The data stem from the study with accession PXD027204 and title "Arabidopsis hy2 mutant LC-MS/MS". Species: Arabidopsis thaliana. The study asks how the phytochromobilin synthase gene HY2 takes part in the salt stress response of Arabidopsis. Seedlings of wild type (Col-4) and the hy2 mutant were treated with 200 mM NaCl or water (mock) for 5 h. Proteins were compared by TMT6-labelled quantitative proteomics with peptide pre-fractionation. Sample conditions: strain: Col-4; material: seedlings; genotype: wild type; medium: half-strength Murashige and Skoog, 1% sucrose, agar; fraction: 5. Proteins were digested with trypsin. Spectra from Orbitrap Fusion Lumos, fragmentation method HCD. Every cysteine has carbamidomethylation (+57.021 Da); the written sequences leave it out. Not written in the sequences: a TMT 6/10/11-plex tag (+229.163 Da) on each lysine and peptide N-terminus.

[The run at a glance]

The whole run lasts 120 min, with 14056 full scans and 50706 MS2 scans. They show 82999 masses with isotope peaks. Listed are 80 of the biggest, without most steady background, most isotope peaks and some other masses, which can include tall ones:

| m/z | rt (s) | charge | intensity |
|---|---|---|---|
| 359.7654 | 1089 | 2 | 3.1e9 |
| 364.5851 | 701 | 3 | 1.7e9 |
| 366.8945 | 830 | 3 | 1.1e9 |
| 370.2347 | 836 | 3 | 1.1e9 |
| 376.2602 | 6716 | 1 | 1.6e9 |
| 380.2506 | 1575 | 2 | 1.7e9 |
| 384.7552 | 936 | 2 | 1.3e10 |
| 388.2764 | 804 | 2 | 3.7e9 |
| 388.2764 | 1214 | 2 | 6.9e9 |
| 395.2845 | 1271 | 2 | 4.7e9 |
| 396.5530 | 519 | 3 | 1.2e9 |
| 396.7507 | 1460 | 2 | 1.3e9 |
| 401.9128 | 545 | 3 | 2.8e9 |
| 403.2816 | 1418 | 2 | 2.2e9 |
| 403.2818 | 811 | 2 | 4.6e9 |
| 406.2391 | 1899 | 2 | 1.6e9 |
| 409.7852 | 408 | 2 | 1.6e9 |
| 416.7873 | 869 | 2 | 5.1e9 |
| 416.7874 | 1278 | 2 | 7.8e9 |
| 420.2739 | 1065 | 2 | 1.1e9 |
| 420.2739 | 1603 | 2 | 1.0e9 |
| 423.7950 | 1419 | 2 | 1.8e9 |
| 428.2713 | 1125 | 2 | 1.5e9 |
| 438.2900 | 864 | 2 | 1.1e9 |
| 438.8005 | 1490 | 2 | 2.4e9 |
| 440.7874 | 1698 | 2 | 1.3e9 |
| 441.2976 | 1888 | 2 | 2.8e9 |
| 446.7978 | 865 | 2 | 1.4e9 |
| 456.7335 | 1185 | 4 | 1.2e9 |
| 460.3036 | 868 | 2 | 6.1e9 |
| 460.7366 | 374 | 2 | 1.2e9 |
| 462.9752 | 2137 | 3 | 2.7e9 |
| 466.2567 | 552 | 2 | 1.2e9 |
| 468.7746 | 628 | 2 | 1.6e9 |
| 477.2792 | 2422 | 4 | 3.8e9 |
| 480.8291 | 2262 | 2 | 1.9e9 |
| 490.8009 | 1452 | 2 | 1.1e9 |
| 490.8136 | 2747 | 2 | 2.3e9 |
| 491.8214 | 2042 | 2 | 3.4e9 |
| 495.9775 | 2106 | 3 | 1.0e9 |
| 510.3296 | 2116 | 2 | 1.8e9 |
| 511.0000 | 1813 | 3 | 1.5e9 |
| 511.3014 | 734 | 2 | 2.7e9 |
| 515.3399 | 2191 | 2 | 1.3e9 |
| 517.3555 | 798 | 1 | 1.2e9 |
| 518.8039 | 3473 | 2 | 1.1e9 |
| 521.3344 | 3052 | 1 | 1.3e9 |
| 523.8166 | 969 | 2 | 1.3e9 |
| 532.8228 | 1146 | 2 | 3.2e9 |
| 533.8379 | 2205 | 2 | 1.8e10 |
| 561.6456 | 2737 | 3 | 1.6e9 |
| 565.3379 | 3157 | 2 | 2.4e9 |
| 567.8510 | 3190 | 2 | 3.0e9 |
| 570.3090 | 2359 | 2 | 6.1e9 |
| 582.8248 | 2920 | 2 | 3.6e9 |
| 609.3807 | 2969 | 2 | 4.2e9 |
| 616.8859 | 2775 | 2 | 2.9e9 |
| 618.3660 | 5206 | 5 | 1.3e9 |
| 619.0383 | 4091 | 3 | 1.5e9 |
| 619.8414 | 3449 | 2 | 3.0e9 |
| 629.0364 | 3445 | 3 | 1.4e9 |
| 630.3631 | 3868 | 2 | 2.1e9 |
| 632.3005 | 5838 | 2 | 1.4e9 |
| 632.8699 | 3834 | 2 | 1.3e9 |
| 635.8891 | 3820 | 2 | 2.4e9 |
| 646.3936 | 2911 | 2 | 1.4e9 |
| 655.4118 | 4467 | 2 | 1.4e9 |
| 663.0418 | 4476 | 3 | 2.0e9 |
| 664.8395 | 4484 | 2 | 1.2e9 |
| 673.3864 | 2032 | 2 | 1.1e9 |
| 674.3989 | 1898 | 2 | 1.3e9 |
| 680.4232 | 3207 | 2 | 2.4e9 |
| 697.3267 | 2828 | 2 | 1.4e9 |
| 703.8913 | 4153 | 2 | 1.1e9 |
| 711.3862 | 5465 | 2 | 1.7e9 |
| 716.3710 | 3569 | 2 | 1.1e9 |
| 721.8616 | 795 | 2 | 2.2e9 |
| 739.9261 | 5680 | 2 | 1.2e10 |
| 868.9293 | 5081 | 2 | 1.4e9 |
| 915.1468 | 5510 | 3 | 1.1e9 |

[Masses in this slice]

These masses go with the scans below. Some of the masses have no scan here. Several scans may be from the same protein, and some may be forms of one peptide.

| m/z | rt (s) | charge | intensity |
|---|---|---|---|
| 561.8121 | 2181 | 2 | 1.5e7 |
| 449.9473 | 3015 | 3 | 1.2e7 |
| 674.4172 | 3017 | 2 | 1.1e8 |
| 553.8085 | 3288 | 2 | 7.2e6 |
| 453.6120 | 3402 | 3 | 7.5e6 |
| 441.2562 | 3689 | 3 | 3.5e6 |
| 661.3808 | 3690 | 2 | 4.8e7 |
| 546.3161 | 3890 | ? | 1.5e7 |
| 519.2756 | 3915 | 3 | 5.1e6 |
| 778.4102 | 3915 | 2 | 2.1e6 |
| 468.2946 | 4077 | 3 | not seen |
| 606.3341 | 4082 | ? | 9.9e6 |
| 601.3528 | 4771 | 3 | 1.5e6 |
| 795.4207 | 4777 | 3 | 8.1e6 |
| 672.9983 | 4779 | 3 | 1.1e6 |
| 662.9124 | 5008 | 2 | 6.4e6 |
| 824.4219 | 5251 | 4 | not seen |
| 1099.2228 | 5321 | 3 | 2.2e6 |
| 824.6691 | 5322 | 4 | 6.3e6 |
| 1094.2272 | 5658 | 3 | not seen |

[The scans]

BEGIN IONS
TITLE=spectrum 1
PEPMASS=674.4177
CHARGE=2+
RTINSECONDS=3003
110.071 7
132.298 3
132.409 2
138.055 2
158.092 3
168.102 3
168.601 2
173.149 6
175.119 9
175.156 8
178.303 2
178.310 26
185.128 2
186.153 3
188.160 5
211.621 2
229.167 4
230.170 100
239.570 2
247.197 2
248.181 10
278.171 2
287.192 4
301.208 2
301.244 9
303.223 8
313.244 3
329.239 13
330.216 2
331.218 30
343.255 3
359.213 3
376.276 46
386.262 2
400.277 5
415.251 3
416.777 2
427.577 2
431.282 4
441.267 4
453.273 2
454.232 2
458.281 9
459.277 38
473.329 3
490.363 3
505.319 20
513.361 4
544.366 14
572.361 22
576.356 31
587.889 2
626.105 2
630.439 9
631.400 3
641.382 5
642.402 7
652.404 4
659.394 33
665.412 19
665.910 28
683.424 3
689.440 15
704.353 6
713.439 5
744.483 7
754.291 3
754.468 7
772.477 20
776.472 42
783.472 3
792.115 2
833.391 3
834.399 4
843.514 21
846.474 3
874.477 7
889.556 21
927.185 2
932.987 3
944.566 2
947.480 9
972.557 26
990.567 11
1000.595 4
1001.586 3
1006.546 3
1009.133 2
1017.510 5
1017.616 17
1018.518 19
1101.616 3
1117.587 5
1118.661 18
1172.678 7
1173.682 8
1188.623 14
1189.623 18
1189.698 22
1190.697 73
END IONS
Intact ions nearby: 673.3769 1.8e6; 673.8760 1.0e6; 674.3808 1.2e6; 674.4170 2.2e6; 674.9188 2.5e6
Proposed peptide: TQLSLAEK
Conf.: firm, 99%
Fragment annotation:
185.128,internal LA
230.170,tag ion
303.223,a1
331.218,b1
376.276,y1
431.282,a2
441.267,b2-H2O
459.277,b2
505.319,y2
544.366,a3
572.361,b3
576.356,y3
631.400,a4
641.382,b4-H2O
659.394,b4
665.412,prec-H2O^2+
665.910,prec-H2O^2+ M+1
689.440,y4
744.483,a5
754.468,b5-H2O
772.477,b5
776.472,y5
843.514,b6
889.556,y6
944.566,a7
972.557,b7
1000.595,y7-NH3
1017.616,y7
Apparently also in the isolation window: VALEACVQAR, charge 2, m/z 673.38; its peaks: y1 175.119, b2 400.277, b3 513.361, b4 642.402, y6 704.353, b5 713.439, y7 833.391, y9 1017.510

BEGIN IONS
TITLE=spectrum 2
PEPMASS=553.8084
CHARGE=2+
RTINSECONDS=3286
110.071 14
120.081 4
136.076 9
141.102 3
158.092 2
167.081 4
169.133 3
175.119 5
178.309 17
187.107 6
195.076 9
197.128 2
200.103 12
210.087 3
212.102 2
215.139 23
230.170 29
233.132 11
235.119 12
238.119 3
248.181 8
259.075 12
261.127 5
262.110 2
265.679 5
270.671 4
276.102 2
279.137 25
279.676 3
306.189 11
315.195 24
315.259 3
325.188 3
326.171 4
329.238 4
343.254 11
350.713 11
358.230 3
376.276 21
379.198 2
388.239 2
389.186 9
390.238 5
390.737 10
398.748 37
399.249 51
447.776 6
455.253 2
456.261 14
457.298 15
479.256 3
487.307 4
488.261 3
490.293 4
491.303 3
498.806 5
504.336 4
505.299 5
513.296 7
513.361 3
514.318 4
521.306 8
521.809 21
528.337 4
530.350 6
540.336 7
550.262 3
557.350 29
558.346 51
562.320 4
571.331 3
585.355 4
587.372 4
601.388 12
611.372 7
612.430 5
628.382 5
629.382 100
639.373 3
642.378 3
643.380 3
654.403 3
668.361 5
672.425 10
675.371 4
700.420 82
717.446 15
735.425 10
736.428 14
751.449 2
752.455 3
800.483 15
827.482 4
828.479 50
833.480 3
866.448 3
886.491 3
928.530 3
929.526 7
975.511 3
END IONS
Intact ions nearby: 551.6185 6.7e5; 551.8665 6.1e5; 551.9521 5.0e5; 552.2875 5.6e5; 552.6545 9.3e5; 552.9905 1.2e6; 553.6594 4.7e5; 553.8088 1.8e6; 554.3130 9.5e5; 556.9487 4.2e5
Proposed peptide: LNTAAQM(+15.99)L
Conf.: firm, 99%
Fragment annotation:
215.139,y2-CH4SO
230.170,tag ion
261.127,y2-H2O
279.137,y2
315.259,a1
343.254,b1
389.186,y3-H2O
457.298,b2
521.809,prec-CH4SO^2+
530.350,a3
540.336,b3-H2O
558.346,b3
601.388,a4
611.372,b4-H2O
629.382,b4
672.425,a5
700.420,b5
800.483,a6
828.479,b6
975.511,b7

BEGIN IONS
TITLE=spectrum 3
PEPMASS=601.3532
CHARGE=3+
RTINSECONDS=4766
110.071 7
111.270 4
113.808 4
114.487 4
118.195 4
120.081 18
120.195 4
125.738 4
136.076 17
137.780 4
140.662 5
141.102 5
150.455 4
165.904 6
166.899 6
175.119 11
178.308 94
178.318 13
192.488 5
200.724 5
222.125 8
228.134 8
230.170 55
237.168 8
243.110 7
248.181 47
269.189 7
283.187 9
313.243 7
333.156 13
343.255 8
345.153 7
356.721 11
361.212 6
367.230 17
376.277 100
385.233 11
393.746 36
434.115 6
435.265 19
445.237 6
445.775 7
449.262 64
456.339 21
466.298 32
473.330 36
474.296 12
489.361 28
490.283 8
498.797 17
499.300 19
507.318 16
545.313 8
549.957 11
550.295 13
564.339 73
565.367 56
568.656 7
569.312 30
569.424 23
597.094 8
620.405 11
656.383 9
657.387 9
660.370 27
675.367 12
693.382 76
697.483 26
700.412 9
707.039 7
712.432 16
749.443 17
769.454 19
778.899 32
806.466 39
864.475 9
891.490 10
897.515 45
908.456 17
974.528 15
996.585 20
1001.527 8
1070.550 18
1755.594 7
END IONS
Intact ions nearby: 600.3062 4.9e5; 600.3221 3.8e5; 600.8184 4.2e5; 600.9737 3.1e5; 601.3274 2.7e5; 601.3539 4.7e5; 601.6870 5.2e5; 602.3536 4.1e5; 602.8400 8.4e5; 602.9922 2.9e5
Proposed peptide: HVVFGQVIEGMK
Conf.: firm, 99%
Fragment annotation:
110.071,H immonium
120.081,F immonium
228.134,internal QV
230.170,tag ion
283.187,b3^2+
333.156,internal FGQ
356.721,b4^2+
367.230,b1
376.277,y1
385.233,b5^2+
449.262,b6^2+
466.298,b2
498.797,b7^2+
499.300,b7^2+ M+1
507.318,y2
564.339,y3
565.367,b3
660.370,y10-NH3^2+
675.367,y4-H2O
693.382,y4
712.432,b4
769.454,b5
806.466,y5
897.515,b6
996.585,b7

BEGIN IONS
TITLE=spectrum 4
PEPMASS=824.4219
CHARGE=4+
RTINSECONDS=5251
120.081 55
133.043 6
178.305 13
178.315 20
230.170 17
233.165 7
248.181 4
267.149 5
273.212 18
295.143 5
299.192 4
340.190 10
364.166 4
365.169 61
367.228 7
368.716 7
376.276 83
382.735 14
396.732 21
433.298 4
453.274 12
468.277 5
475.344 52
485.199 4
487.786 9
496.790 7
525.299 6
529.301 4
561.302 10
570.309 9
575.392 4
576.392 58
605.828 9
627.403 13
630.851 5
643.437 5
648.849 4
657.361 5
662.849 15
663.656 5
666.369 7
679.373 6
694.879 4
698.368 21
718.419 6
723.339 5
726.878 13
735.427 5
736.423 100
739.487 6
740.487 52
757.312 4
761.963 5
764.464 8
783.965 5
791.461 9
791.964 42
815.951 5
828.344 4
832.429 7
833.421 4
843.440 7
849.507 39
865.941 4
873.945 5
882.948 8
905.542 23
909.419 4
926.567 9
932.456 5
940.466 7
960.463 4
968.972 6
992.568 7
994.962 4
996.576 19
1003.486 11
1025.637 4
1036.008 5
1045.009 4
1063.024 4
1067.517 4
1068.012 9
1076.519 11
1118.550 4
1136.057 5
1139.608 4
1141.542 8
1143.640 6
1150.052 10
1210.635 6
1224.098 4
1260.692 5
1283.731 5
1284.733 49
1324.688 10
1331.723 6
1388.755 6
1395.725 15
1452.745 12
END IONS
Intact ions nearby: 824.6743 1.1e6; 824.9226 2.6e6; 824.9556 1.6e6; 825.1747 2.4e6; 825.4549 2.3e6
Proposed peptide: HTGPGILSM(+15.99)ANAGPNTN(+0.98)GSQFFICTVK
Conf.: firm, 98%
Fragment annotation:
120.081,F immonium
133.043,C(cam) immonium
230.170,tag ion
267.149,internal FF-CO
295.143,internal FF
340.190,b5^2+
367.228,b1
368.716,y4^2+
376.276,y1
396.732,b6^2+
453.274,b7^2+
468.277,b2
475.344,y2
485.199,internal PNTN(+0.98)G
487.786,b8-H2O^2+
496.790,b8^2+
525.299,b3
561.302,b9-H2O^2+
570.309,b9^2+
576.392,y3
605.828,b10^2+
662.849,b11^2+
679.373,b5
698.368,b12^2+
718.419,y4-H2O
726.878,b13^2+
736.423,y4
832.429,b15^2+
849.507,y5
873.945,b16-H2O^2+
882.948,b16^2+
905.542,b7
940.466,b17^2+
960.463,b18-NH3^2+
968.972,b18^2+
992.568,b8
996.576,y6
1003.486,b19-H2O^2+
1067.517,b20-H2O^2+
1068.012,b20-NH3^2+
1076.519,b20^2+
1139.608,b9
1141.542,b21-NH3^2+
1143.640,y7
1150.052,b21^2+
1260.692,b11-CH4SO
1324.688,b11
1331.723,b12-CH4SO
1388.755,b13-CH4SO
1395.725,b12
1452.745,b13

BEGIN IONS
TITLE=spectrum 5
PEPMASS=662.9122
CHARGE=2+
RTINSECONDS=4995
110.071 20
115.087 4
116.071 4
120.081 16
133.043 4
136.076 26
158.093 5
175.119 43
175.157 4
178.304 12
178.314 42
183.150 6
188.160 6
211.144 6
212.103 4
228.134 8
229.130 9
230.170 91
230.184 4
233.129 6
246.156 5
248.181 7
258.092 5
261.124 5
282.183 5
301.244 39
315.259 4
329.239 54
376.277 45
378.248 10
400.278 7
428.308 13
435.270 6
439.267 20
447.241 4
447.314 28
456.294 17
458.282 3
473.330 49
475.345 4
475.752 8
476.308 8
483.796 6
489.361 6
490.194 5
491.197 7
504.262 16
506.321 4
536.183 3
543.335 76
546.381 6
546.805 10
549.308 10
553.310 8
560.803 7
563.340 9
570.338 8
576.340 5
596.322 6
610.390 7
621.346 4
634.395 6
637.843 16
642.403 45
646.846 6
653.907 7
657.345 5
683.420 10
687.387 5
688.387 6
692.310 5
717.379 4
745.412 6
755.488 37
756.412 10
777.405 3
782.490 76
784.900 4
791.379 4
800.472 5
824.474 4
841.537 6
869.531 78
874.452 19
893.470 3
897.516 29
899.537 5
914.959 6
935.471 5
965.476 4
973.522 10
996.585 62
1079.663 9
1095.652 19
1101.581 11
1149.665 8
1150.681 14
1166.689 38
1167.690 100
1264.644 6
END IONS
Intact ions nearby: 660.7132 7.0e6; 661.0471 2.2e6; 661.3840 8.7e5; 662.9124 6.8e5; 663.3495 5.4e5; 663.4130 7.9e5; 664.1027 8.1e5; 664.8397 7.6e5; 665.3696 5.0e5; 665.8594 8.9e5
Proposed peptide: VVDVLNPLAR
Conf.: firm, 99%
Fragment annotation:
158.093,y1-NH3
175.119,y1
183.150,internal PL-CO
211.144,internal PL
212.103,internal NP
228.134,internal LN
229.130,y2-NH3
230.170,tag ion
246.156,y2
282.183,internal PLA
301.244,a1
329.239,b1
428.308,b2
439.267,y4-NH3
456.294,y4
543.335,b3
553.310,y5-NH3
570.338,y5
642.403,b4
653.907,prec-H2O^2+
683.420,y6
755.488,b5
782.490,y7
841.537,a6
869.531,b6
897.516,y8
996.585,y9
1079.663,b8

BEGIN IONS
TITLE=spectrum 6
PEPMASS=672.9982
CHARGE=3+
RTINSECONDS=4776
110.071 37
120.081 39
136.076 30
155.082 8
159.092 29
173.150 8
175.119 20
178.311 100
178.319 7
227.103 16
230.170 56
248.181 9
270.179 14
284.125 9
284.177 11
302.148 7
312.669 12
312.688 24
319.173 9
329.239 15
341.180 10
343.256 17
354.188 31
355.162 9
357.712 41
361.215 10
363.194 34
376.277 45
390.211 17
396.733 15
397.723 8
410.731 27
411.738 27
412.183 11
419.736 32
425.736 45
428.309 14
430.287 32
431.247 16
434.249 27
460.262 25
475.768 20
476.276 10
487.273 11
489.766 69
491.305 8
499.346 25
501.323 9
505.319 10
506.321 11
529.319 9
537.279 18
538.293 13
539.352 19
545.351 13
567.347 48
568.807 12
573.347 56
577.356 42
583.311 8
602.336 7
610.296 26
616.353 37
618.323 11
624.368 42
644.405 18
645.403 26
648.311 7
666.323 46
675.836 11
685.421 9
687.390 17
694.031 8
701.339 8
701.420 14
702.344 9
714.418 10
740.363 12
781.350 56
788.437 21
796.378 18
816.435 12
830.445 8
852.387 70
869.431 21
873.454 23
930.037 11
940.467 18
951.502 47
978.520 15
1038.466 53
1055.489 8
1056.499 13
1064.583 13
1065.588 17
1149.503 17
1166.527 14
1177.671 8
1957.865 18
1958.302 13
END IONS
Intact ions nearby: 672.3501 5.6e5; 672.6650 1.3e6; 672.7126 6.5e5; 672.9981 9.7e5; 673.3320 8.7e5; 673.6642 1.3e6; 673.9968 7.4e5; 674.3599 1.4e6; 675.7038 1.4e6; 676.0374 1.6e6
Proposed peptide: LSHGPEQWADEFASGR selected as M+1
Conf.: firm, 99%
Fragment annotation:
110.071,H immonium
120.081,F immonium
159.092,W immonium
175.119,y1
230.170,tag ion
284.125,internal GPE
284.177,b3^2+
302.148,y3-NH3
312.688,b4^2+
319.173,y3
343.256,b1
355.162,internal PEQ
361.215,b5^2+
390.211,y4
412.183,internal GPEQ
425.736,b6^2+
430.287,b2
489.766,b7^2+
537.279,y5
539.352,a3
567.347,b3
618.323,b9^2+
624.368,b4
648.311,y6-H2O
666.323,y6
675.836,b10^2+
740.363,b11^2+
781.350,y7
852.387,y8
978.520,b7
1038.466,y9
1149.503,y10-NH3
1166.527,y10

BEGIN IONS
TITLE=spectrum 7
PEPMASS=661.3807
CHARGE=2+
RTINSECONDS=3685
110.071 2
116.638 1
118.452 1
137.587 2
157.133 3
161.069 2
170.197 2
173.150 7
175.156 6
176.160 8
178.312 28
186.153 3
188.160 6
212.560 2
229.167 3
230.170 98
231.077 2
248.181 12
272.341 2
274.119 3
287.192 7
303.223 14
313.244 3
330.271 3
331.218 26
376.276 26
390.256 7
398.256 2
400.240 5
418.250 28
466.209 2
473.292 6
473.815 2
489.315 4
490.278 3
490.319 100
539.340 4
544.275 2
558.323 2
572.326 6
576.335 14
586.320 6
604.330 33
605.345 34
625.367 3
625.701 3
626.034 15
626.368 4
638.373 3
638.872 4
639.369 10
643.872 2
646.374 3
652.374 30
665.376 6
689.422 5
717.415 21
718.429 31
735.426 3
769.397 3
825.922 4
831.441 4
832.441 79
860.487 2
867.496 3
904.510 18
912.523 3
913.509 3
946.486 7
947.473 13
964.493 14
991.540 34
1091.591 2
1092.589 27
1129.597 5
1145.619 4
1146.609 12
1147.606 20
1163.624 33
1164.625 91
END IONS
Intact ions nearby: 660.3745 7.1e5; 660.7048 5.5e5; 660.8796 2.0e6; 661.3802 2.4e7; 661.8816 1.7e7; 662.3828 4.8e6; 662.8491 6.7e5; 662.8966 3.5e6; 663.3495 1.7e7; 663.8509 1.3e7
Proposed peptide: TSWLDNK
Conf.: firm, 99%
Fragment annotation:
230.170,tag ion
274.119,internal SW
303.223,a1
331.218,b1
376.276,y1
390.256,a2
400.240,b2-H2O
418.250,b2
473.292,y2-NH3
490.319,y2
576.335,a3
586.320,b3-H2O
604.330,b3
605.345,y3
652.374,prec-H2O^2+
689.422,a4
717.415,b4
718.429,y4
832.441,b5
904.510,y5
946.486,b6
991.540,y6

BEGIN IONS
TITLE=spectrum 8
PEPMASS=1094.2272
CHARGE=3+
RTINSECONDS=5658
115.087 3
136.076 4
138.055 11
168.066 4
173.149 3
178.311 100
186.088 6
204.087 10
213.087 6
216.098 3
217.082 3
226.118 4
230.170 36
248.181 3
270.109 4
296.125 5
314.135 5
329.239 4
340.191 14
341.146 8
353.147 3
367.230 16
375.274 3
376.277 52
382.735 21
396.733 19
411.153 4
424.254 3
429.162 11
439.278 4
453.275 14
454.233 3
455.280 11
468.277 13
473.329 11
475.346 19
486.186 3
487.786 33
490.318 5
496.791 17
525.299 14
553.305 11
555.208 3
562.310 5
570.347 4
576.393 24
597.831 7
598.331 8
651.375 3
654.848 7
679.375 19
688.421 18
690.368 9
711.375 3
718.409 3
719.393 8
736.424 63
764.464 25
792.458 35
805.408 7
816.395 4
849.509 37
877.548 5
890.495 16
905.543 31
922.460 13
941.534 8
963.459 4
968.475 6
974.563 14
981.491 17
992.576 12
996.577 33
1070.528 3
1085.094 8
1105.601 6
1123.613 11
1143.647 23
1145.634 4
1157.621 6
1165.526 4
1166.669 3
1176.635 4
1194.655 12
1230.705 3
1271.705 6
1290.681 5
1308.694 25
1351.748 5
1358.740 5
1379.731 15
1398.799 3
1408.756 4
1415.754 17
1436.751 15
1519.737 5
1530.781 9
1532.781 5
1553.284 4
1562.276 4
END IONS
Proposed peptide: HTGPGILSMANAGPNTN(+0.98)GSQFFICTVK selected as M+2
Conf.: good, 90%
Fragment annotation:
186.088,internal AN
216.098,internal NT
217.082,internal TN(+0.98)
226.118,internal AGP
230.170,tag ion
340.191,b5^2+
367.230,b1
376.277,y1
396.733,b6^2+
453.275,b7^2+
468.277,b2
475.346,y2
487.786,b8-H2O^2+
496.791,b8^2+
525.299,b3
553.305,b9-H2O^2+
562.310,b9^2+
576.393,y3
597.831,b10^2+
598.331,b10^2+ M+1
651.375,a5
654.848,b11^2+
679.375,b5
690.368,b12^2+
718.409,y4-H2O
719.393,y4-NH3
736.424,y4
764.464,a6
792.458,b6
849.509,y5
877.548,a7
905.543,b7
974.563,b8-H2O
992.576,b8
996.577,y6
1105.601,b9-H2O
1123.613,b9
1143.647,y7
1176.635,b10-H2O
1194.655,b10
1271.705,y8
1290.681,b11-H2O
1308.694,b11
1358.740,y9
1379.731,b12
1408.756,a13
1415.754,y10
1436.751,b13
1530.781,y11

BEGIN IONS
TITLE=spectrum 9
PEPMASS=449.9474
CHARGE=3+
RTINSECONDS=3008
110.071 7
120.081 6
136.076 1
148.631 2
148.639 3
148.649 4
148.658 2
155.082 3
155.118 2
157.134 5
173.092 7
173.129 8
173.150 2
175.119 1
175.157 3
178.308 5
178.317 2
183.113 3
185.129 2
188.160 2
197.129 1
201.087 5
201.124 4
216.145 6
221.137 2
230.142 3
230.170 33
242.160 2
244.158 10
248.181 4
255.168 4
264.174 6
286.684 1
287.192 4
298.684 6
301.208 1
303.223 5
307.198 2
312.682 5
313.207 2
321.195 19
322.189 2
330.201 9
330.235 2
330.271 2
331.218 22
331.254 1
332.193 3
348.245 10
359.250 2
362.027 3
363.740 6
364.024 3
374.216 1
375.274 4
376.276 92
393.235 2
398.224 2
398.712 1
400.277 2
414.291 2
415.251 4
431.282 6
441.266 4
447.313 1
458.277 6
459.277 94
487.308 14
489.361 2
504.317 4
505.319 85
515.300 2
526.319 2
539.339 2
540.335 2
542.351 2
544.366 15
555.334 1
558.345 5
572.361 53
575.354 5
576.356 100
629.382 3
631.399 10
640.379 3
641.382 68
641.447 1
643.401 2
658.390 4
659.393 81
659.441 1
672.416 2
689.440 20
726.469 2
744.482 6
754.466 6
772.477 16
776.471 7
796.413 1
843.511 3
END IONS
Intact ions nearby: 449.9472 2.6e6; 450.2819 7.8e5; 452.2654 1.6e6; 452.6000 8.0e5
Same neutral mass as scan 1, in a different charge state and at about the same time. Shared peaks include scan 1's b4, b5, b6, y1, y2, y3, y4 and y5.
Proposed peptide: TQLSLAEK
Conf.: firm, 99%
Fragment annotation:
157.134,internal LA-CO
173.092,internal AE-CO
173.129,internal LS-CO
183.113,internal LS-H2O
185.129,internal LA
201.087,internal AE
201.124,internal LS
230.170,tag ion
244.158,y2-H2O^2+
303.223,a1
331.218,b1
359.250,y1-NH3
376.276,y1
431.282,a2
441.266,b2-H2O
459.277,b2
487.308,y2-H2O
505.319,y2
544.366,a3
555.334,b3-NH3
558.345,y3-H2O
572.361,b3
576.356,y3
631.399,a4
641.382,b4-H2O
659.393,b4
672.416,y4-NH3
689.440,y4
744.482,a5
754.466,b5-H2O
772.477,b5
776.471,y5
843.511,b6

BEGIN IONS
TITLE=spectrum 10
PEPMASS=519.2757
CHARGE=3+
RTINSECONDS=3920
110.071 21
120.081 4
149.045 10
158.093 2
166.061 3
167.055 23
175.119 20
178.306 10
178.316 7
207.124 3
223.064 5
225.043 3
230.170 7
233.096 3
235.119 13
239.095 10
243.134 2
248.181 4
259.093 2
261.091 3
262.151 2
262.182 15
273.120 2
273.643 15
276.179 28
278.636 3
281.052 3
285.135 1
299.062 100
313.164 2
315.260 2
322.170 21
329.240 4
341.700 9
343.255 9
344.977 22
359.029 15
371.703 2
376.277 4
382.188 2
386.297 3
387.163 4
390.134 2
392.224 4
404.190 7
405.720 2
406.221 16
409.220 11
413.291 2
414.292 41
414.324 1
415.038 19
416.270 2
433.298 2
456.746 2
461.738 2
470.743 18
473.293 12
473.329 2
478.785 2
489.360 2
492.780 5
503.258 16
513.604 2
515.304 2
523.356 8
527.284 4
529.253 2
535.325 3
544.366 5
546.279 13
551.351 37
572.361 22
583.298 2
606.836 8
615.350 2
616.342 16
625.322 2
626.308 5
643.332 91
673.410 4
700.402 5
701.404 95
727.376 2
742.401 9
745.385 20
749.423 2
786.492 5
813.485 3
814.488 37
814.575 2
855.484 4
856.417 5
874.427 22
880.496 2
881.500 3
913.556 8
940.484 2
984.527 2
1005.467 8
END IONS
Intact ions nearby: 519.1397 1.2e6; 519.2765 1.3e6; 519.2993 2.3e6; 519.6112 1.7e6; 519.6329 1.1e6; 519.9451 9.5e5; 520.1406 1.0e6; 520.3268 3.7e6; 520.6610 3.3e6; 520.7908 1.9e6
Proposed peptide: LAHMEELVNDR
Conf.: firm, 99%
Fragment annotation:
110.071,H immonium
158.093,y1-NH3
175.119,y1
230.170,tag ion
273.120,y2-NH3
276.179,b3^2+
315.260,a1
341.700,b4^2+
343.255,b1
386.297,a2
387.163,y3-NH3
390.134,internal MEE
404.190,y3
406.221,b5^2+
414.292,b2
461.738,b6-H2O^2+
470.743,b6^2+
503.258,y4
513.604,prec-NH3^3+
523.356,a3
527.284,b7^2+
551.351,b3
616.342,y5
625.322,b9-NH3^2+
727.376,y6-H2O
745.385,y6
856.417,y7-H2O
874.427,y7
940.484,b6
1005.467,y8

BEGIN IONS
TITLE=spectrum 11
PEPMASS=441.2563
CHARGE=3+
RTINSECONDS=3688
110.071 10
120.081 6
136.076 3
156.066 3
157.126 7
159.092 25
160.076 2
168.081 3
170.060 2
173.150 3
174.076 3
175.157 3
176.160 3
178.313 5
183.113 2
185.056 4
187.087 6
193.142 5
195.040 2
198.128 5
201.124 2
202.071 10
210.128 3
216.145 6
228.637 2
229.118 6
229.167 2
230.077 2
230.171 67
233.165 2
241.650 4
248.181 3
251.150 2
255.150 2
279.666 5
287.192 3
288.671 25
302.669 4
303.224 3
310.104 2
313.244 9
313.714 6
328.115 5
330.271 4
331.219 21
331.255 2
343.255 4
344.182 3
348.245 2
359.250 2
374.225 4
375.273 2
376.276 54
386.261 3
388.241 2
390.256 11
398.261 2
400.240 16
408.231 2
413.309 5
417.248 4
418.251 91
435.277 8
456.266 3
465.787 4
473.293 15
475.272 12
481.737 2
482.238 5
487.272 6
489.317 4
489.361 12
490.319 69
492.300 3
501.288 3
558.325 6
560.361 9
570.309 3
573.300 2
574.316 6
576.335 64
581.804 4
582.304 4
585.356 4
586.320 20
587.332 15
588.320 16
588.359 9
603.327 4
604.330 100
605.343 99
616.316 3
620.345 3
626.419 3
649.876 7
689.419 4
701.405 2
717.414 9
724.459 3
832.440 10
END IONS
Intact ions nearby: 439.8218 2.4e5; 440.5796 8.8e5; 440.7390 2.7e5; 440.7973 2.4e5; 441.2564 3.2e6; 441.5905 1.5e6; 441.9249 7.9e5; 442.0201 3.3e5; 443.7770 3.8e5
The same neutral mass as scan 7, in a different charge state and at about the same time. The peaks in common include scan 7's b1, b2, b3, b4, b5, y1, y2 and y3.
Proposed peptide: TSWLDNK
Conf.: firm, 98%
Fragment annotation:
159.092,W immonium
201.124,internal LD-CO
229.118,internal LD
230.077,internal DN
230.171,tag ion
303.224,a1
331.219,b1
359.250,y1-NH3
376.276,y1
390.256,a2
400.240,b2-H2O
418.251,b2
473.293,y2-NH3
487.272,y6-H2O^2+
490.319,y2
576.335,a3
586.320,b3-H2O
587.332,y3-H2O
588.320,y3-NH3
604.330,b3
605.343,y3
689.419,a4
701.405,y4-NH3
717.414,b4
832.440,b5

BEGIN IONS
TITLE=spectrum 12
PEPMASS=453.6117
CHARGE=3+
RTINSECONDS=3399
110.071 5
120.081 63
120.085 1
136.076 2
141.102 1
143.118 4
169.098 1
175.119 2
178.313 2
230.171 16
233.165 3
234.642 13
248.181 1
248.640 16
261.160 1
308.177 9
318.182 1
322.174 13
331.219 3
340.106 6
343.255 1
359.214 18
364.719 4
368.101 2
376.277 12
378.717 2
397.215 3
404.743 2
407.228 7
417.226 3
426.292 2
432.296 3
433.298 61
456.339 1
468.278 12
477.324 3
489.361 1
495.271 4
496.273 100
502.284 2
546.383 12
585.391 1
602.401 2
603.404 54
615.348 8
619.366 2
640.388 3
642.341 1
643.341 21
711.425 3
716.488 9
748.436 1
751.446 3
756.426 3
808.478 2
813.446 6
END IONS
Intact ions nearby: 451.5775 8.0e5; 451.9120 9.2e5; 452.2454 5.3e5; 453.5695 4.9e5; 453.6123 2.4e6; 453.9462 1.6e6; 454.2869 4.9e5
Proposed peptide: EHFLGIGK
Conf.: firm, 99%
Fragment annotation:
110.071,H immonium
120.081,F immonium
230.171,tag ion
233.165,internal FL-CO
248.640,b2^2+
261.160,internal FL
318.182,internal FLG
322.174,b3^2+
331.219,a1
359.214,b1
376.277,y1
378.717,b4^2+
407.228,b5^2+
433.298,y2
468.278,a2
496.273,b2
546.383,y3
585.391,y4-H2O
603.404,y4
615.348,a3
643.341,b3
716.488,y5
756.426,b4
813.446,b5

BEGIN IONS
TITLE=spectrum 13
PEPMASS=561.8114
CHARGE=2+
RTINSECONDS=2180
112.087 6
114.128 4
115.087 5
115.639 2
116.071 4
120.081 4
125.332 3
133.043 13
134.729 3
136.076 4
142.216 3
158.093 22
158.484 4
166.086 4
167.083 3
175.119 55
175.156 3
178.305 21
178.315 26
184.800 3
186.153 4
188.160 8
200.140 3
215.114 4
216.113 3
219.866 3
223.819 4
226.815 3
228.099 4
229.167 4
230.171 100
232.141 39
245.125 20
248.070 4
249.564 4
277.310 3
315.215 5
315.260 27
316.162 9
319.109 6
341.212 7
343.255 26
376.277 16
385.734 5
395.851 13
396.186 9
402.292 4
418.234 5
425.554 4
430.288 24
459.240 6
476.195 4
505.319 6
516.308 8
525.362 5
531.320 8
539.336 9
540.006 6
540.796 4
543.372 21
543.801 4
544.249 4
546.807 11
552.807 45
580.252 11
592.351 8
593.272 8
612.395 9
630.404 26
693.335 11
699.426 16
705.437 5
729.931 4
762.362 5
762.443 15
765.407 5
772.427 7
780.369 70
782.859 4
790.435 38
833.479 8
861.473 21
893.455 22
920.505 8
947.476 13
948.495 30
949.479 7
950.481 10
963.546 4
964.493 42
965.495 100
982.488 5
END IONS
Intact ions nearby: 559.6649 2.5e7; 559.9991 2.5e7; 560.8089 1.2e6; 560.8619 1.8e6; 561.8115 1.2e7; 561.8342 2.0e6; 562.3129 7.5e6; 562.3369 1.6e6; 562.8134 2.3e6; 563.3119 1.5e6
Proposed peptide: LSLSCASR
Conf.: firm, 99%
Fragment annotation:
112.087,R-NH3 immonium
133.043,C(cam) immonium
158.093,y1-NH3
175.119,y1
230.171,tag ion
245.125,y2-NH3
248.070,internal SC
315.260,a1
316.162,y3-NH3
319.109,internal SCA
343.255,b1
402.292,a2
430.288,b2
476.195,y4-NH3
525.362,b3-H2O
543.372,b3
552.807,prec-H2O^2+
580.252,y5
612.395,b4-H2O
630.404,b4
693.335,y6
762.362,y7-H2O
762.443,a5
772.427,b5-H2O
780.369,y7
790.435,b5
833.479,a6
861.473,b6

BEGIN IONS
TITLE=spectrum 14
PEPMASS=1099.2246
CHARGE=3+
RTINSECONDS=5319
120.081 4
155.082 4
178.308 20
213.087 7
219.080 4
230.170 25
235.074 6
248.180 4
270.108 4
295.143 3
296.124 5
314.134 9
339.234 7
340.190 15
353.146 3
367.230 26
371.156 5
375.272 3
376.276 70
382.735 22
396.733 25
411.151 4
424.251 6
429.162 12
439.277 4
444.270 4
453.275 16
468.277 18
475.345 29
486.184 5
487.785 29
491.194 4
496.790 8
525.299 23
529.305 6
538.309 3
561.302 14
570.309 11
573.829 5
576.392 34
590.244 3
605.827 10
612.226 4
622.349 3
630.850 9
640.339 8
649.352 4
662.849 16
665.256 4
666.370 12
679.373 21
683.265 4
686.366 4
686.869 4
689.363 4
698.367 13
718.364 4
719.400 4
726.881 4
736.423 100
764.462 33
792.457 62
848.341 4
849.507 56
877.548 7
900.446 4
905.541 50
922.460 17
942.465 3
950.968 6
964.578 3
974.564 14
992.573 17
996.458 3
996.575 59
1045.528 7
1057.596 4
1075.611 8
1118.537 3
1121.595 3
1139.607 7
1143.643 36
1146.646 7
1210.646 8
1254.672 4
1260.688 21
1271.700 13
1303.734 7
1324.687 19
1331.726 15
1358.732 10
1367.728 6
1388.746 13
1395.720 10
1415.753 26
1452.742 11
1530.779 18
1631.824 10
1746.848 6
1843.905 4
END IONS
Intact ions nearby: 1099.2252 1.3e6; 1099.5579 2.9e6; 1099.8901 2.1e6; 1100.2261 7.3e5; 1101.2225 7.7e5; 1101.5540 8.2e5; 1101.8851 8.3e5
Proposed peptide: HTGPGILSM(+15.99)ANAGPNTN(+0.98)GSQFFICTVK selected as M+1
Conf.: good, 90%
Fragment annotation:
120.081,F immonium
155.082,internal GP
219.080,internal M(+15.99)A
230.170,tag ion
235.074,internal SM(+15.99)
295.143,internal FF
339.234,a1
340.190,b5^2+
367.230,b1
376.276,y1
396.733,b6^2+
444.270,b7-H2O^2+
453.275,b7^2+
468.277,b2
475.345,y2
487.785,b8-H2O^2+
496.790,b8^2+
525.299,b3
561.302,b9-H2O^2+
570.309,b9^2+
576.392,y3
605.827,b10^2+
622.349,b4
662.849,b11^2+
679.373,b5
689.363,b12-H2O^2+
698.367,b12^2+
718.364,b13-NH3^2+
719.400,y4-NH3
726.881,b13^2+
736.423,y4
764.462,a6
792.457,b6
849.507,y5
877.548,a7
905.541,b7
964.578,a8
974.564,b8-H2O
992.573,b8
996.575,y6
1075.611,b9-CH4SO
1121.595,b9-H2O
1139.607,b9
1143.643,y7
1146.646,b10-CH4SO
1210.646,b10
1254.672,y8-NH3
1260.688,b11-CH4SO
1271.700,y8
1324.687,b11
1331.726,b12-CH4SO
1358.732,y9
1367.728,a12
1388.746,b13-CH4SO
1395.720,b12
1415.753,y10
1452.742,b13
1530.779,y11
1631.824,y12

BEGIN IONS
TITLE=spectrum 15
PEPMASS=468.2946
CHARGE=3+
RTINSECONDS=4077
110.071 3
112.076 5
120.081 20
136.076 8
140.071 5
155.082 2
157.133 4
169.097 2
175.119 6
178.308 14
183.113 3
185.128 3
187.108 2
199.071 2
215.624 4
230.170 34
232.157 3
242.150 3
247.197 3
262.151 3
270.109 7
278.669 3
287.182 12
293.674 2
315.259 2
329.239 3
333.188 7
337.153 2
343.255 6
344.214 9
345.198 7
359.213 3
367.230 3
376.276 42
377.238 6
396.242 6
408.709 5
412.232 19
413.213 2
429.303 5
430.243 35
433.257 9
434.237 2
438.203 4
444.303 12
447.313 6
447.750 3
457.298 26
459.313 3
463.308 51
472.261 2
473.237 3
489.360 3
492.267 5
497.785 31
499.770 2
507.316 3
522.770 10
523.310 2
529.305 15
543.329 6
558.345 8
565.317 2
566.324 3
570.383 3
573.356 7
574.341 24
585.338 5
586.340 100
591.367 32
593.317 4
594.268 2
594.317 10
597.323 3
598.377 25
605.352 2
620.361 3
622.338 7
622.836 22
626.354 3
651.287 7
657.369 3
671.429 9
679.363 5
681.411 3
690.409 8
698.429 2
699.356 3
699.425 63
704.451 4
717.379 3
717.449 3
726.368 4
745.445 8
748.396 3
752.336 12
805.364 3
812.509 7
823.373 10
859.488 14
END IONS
Proposed peptide: NLELLQSK
Conf.: firm, 99%
Fragment annotation:
230.170,tag ion
232.157,y2^2+
242.150,internal LQ
287.182,y3-H2O^2+
344.214,b1
376.276,y1
429.303,a2
457.298,b2
463.308,y2
558.345,a3
573.356,y3-H2O
574.341,y3-NH3
586.340,b3
591.367,y3
671.429,a4
681.411,b4-H2O
699.425,b4
704.451,y4
812.509,b5

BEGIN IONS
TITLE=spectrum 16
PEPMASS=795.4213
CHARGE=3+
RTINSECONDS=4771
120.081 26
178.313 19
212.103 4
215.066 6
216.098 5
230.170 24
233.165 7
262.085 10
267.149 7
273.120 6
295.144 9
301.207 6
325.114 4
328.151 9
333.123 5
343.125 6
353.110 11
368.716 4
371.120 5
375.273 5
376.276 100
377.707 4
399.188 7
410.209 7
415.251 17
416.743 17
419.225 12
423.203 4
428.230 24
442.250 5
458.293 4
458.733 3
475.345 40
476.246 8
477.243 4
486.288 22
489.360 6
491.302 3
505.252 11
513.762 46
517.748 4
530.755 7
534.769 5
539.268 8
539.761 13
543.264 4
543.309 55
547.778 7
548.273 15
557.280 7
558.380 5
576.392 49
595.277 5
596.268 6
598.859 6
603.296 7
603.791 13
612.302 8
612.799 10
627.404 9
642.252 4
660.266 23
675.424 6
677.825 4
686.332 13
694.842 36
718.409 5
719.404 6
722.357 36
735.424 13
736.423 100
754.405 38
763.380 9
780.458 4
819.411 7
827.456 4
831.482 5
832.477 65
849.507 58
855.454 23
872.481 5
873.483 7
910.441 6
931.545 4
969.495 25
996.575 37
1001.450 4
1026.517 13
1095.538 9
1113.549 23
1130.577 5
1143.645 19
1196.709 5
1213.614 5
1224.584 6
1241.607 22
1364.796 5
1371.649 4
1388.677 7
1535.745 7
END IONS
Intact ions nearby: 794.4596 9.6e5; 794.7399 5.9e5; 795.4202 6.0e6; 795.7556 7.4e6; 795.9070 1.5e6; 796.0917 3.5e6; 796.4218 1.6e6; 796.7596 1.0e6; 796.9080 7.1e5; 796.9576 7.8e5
Against scan 4, this peptide measures about 910.42 Da lighter. The peaks in common include that scan's y1, y2, y3, y4, y4^2+, y5, y6 and y7.
Proposed peptide: ANAGPNTNGSQFFICTVK
Conf.: firm, 99%
Fragment annotation:
120.081,F immonium
212.103,internal PN
216.098,internal NT
230.170,tag ion
262.085,internal CT
267.149,internal FF-CO
273.120,internal TNG
295.144,internal FF
301.207,b1
368.716,y4^2+
376.276,y1
415.251,b2
416.743,y5-NH3^2+
423.203,internal QFF
458.293,a3
475.345,y2
486.288,b3
543.309,b4
558.380,y3-H2O
576.392,y3
718.409,y4-H2O
736.423,y4
754.405,b6
827.456,a7
832.477,y5-NH3
849.507,y5
855.454,b7
969.495,b8
996.575,y6
1026.517,b9
1095.538,b10-H2O
1113.549,b10
1143.645,y7
1213.614,a11
1224.584,b11-NH3
1241.607,b11
1371.649,b12-NH3
1388.677,b12
1535.745,b13

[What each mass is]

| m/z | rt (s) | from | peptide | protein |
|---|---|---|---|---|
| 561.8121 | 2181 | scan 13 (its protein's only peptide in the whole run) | LSLSCASR | PEX5 (rests on one peptide) |
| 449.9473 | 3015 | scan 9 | TQLSLAEK | TIF3F1 |
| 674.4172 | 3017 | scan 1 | TQLSLAEK | TIF3F1 |
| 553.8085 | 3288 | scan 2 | LNTAAQM(+15.99)L | TIF3F1 |
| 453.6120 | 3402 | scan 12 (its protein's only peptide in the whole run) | EHFLGIGK | MLO1 (rests on one peptide) |
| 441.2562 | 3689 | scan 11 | TSWLDNK | CYP20-3 |
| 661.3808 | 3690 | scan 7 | TSWLDNK | CYP20-3 |
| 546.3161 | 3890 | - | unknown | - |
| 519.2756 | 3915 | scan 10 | LAHMEELVNDR | CAO |
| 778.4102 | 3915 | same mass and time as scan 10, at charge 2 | LAHMEELVNDR | CAO |
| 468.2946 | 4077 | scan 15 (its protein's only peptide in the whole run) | NLELLQSK | At5g45950 (rests on one peptide) |
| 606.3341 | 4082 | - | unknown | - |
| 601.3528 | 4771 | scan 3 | HVVFGQVIEGMK | CYP20-3 |
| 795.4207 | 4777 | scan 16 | ANAGPNTNGSQFFICTVK | CYP20-3 |
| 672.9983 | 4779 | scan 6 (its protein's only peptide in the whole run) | LSHGPEQWADEFASGR selected as M+1 | PEX5 (rests on one peptide) |
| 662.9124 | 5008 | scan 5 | VVDVLNPLAR | CAO |
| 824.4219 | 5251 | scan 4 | HTGPGILSM(+15.99)ANAGPNTN(+0.98)GSQFFICTVK | CYP20-3 |
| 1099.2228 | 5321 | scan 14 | HTGPGILSM(+15.99)ANAGPNTN(+0.98)GSQFFICTVK selected as M+1 | CYP20-3 |
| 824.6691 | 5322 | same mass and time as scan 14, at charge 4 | HTGPGILSM(+15.99)ANAGPNTN(+0.98)GSQFFICTVK selected as M+1 | CYP20-3 |
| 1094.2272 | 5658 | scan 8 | HTGPGILSMANAGPNTN(+0.98)GSQFFICTVK selected as M+2 | CYP20-3 |

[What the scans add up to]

- Scans 1, 2 and 9: 2 peptides of Eukaryotic translation initiation factor 3 subunit F (TIF3F1, O04202). These scans cover residues 278-293 of its 293 residues.
- Scans 3, 4, 7, 8, 11, 14 and 16: 4 peptides of Peptidyl-prolyl cis-trans isomerase CYP20-3, chloroplastic (CYP20-3, P34791). These scans cover residues 183-228 of its 260 residues.
- Scans 5 and 10: 2 peptides of Chlorophyllide a oxygenase, chloroplastic (CAO, Q9MBA1). These scans cover residues 109-118 and 158-168 of its 536 residues.
- Scans 6 and 13: 2 peptides of Peroxisome biogenesis protein 5 (PEX5, Q9FMA3). These scans cover residues 371-386 and 700-707 of its 728 residues.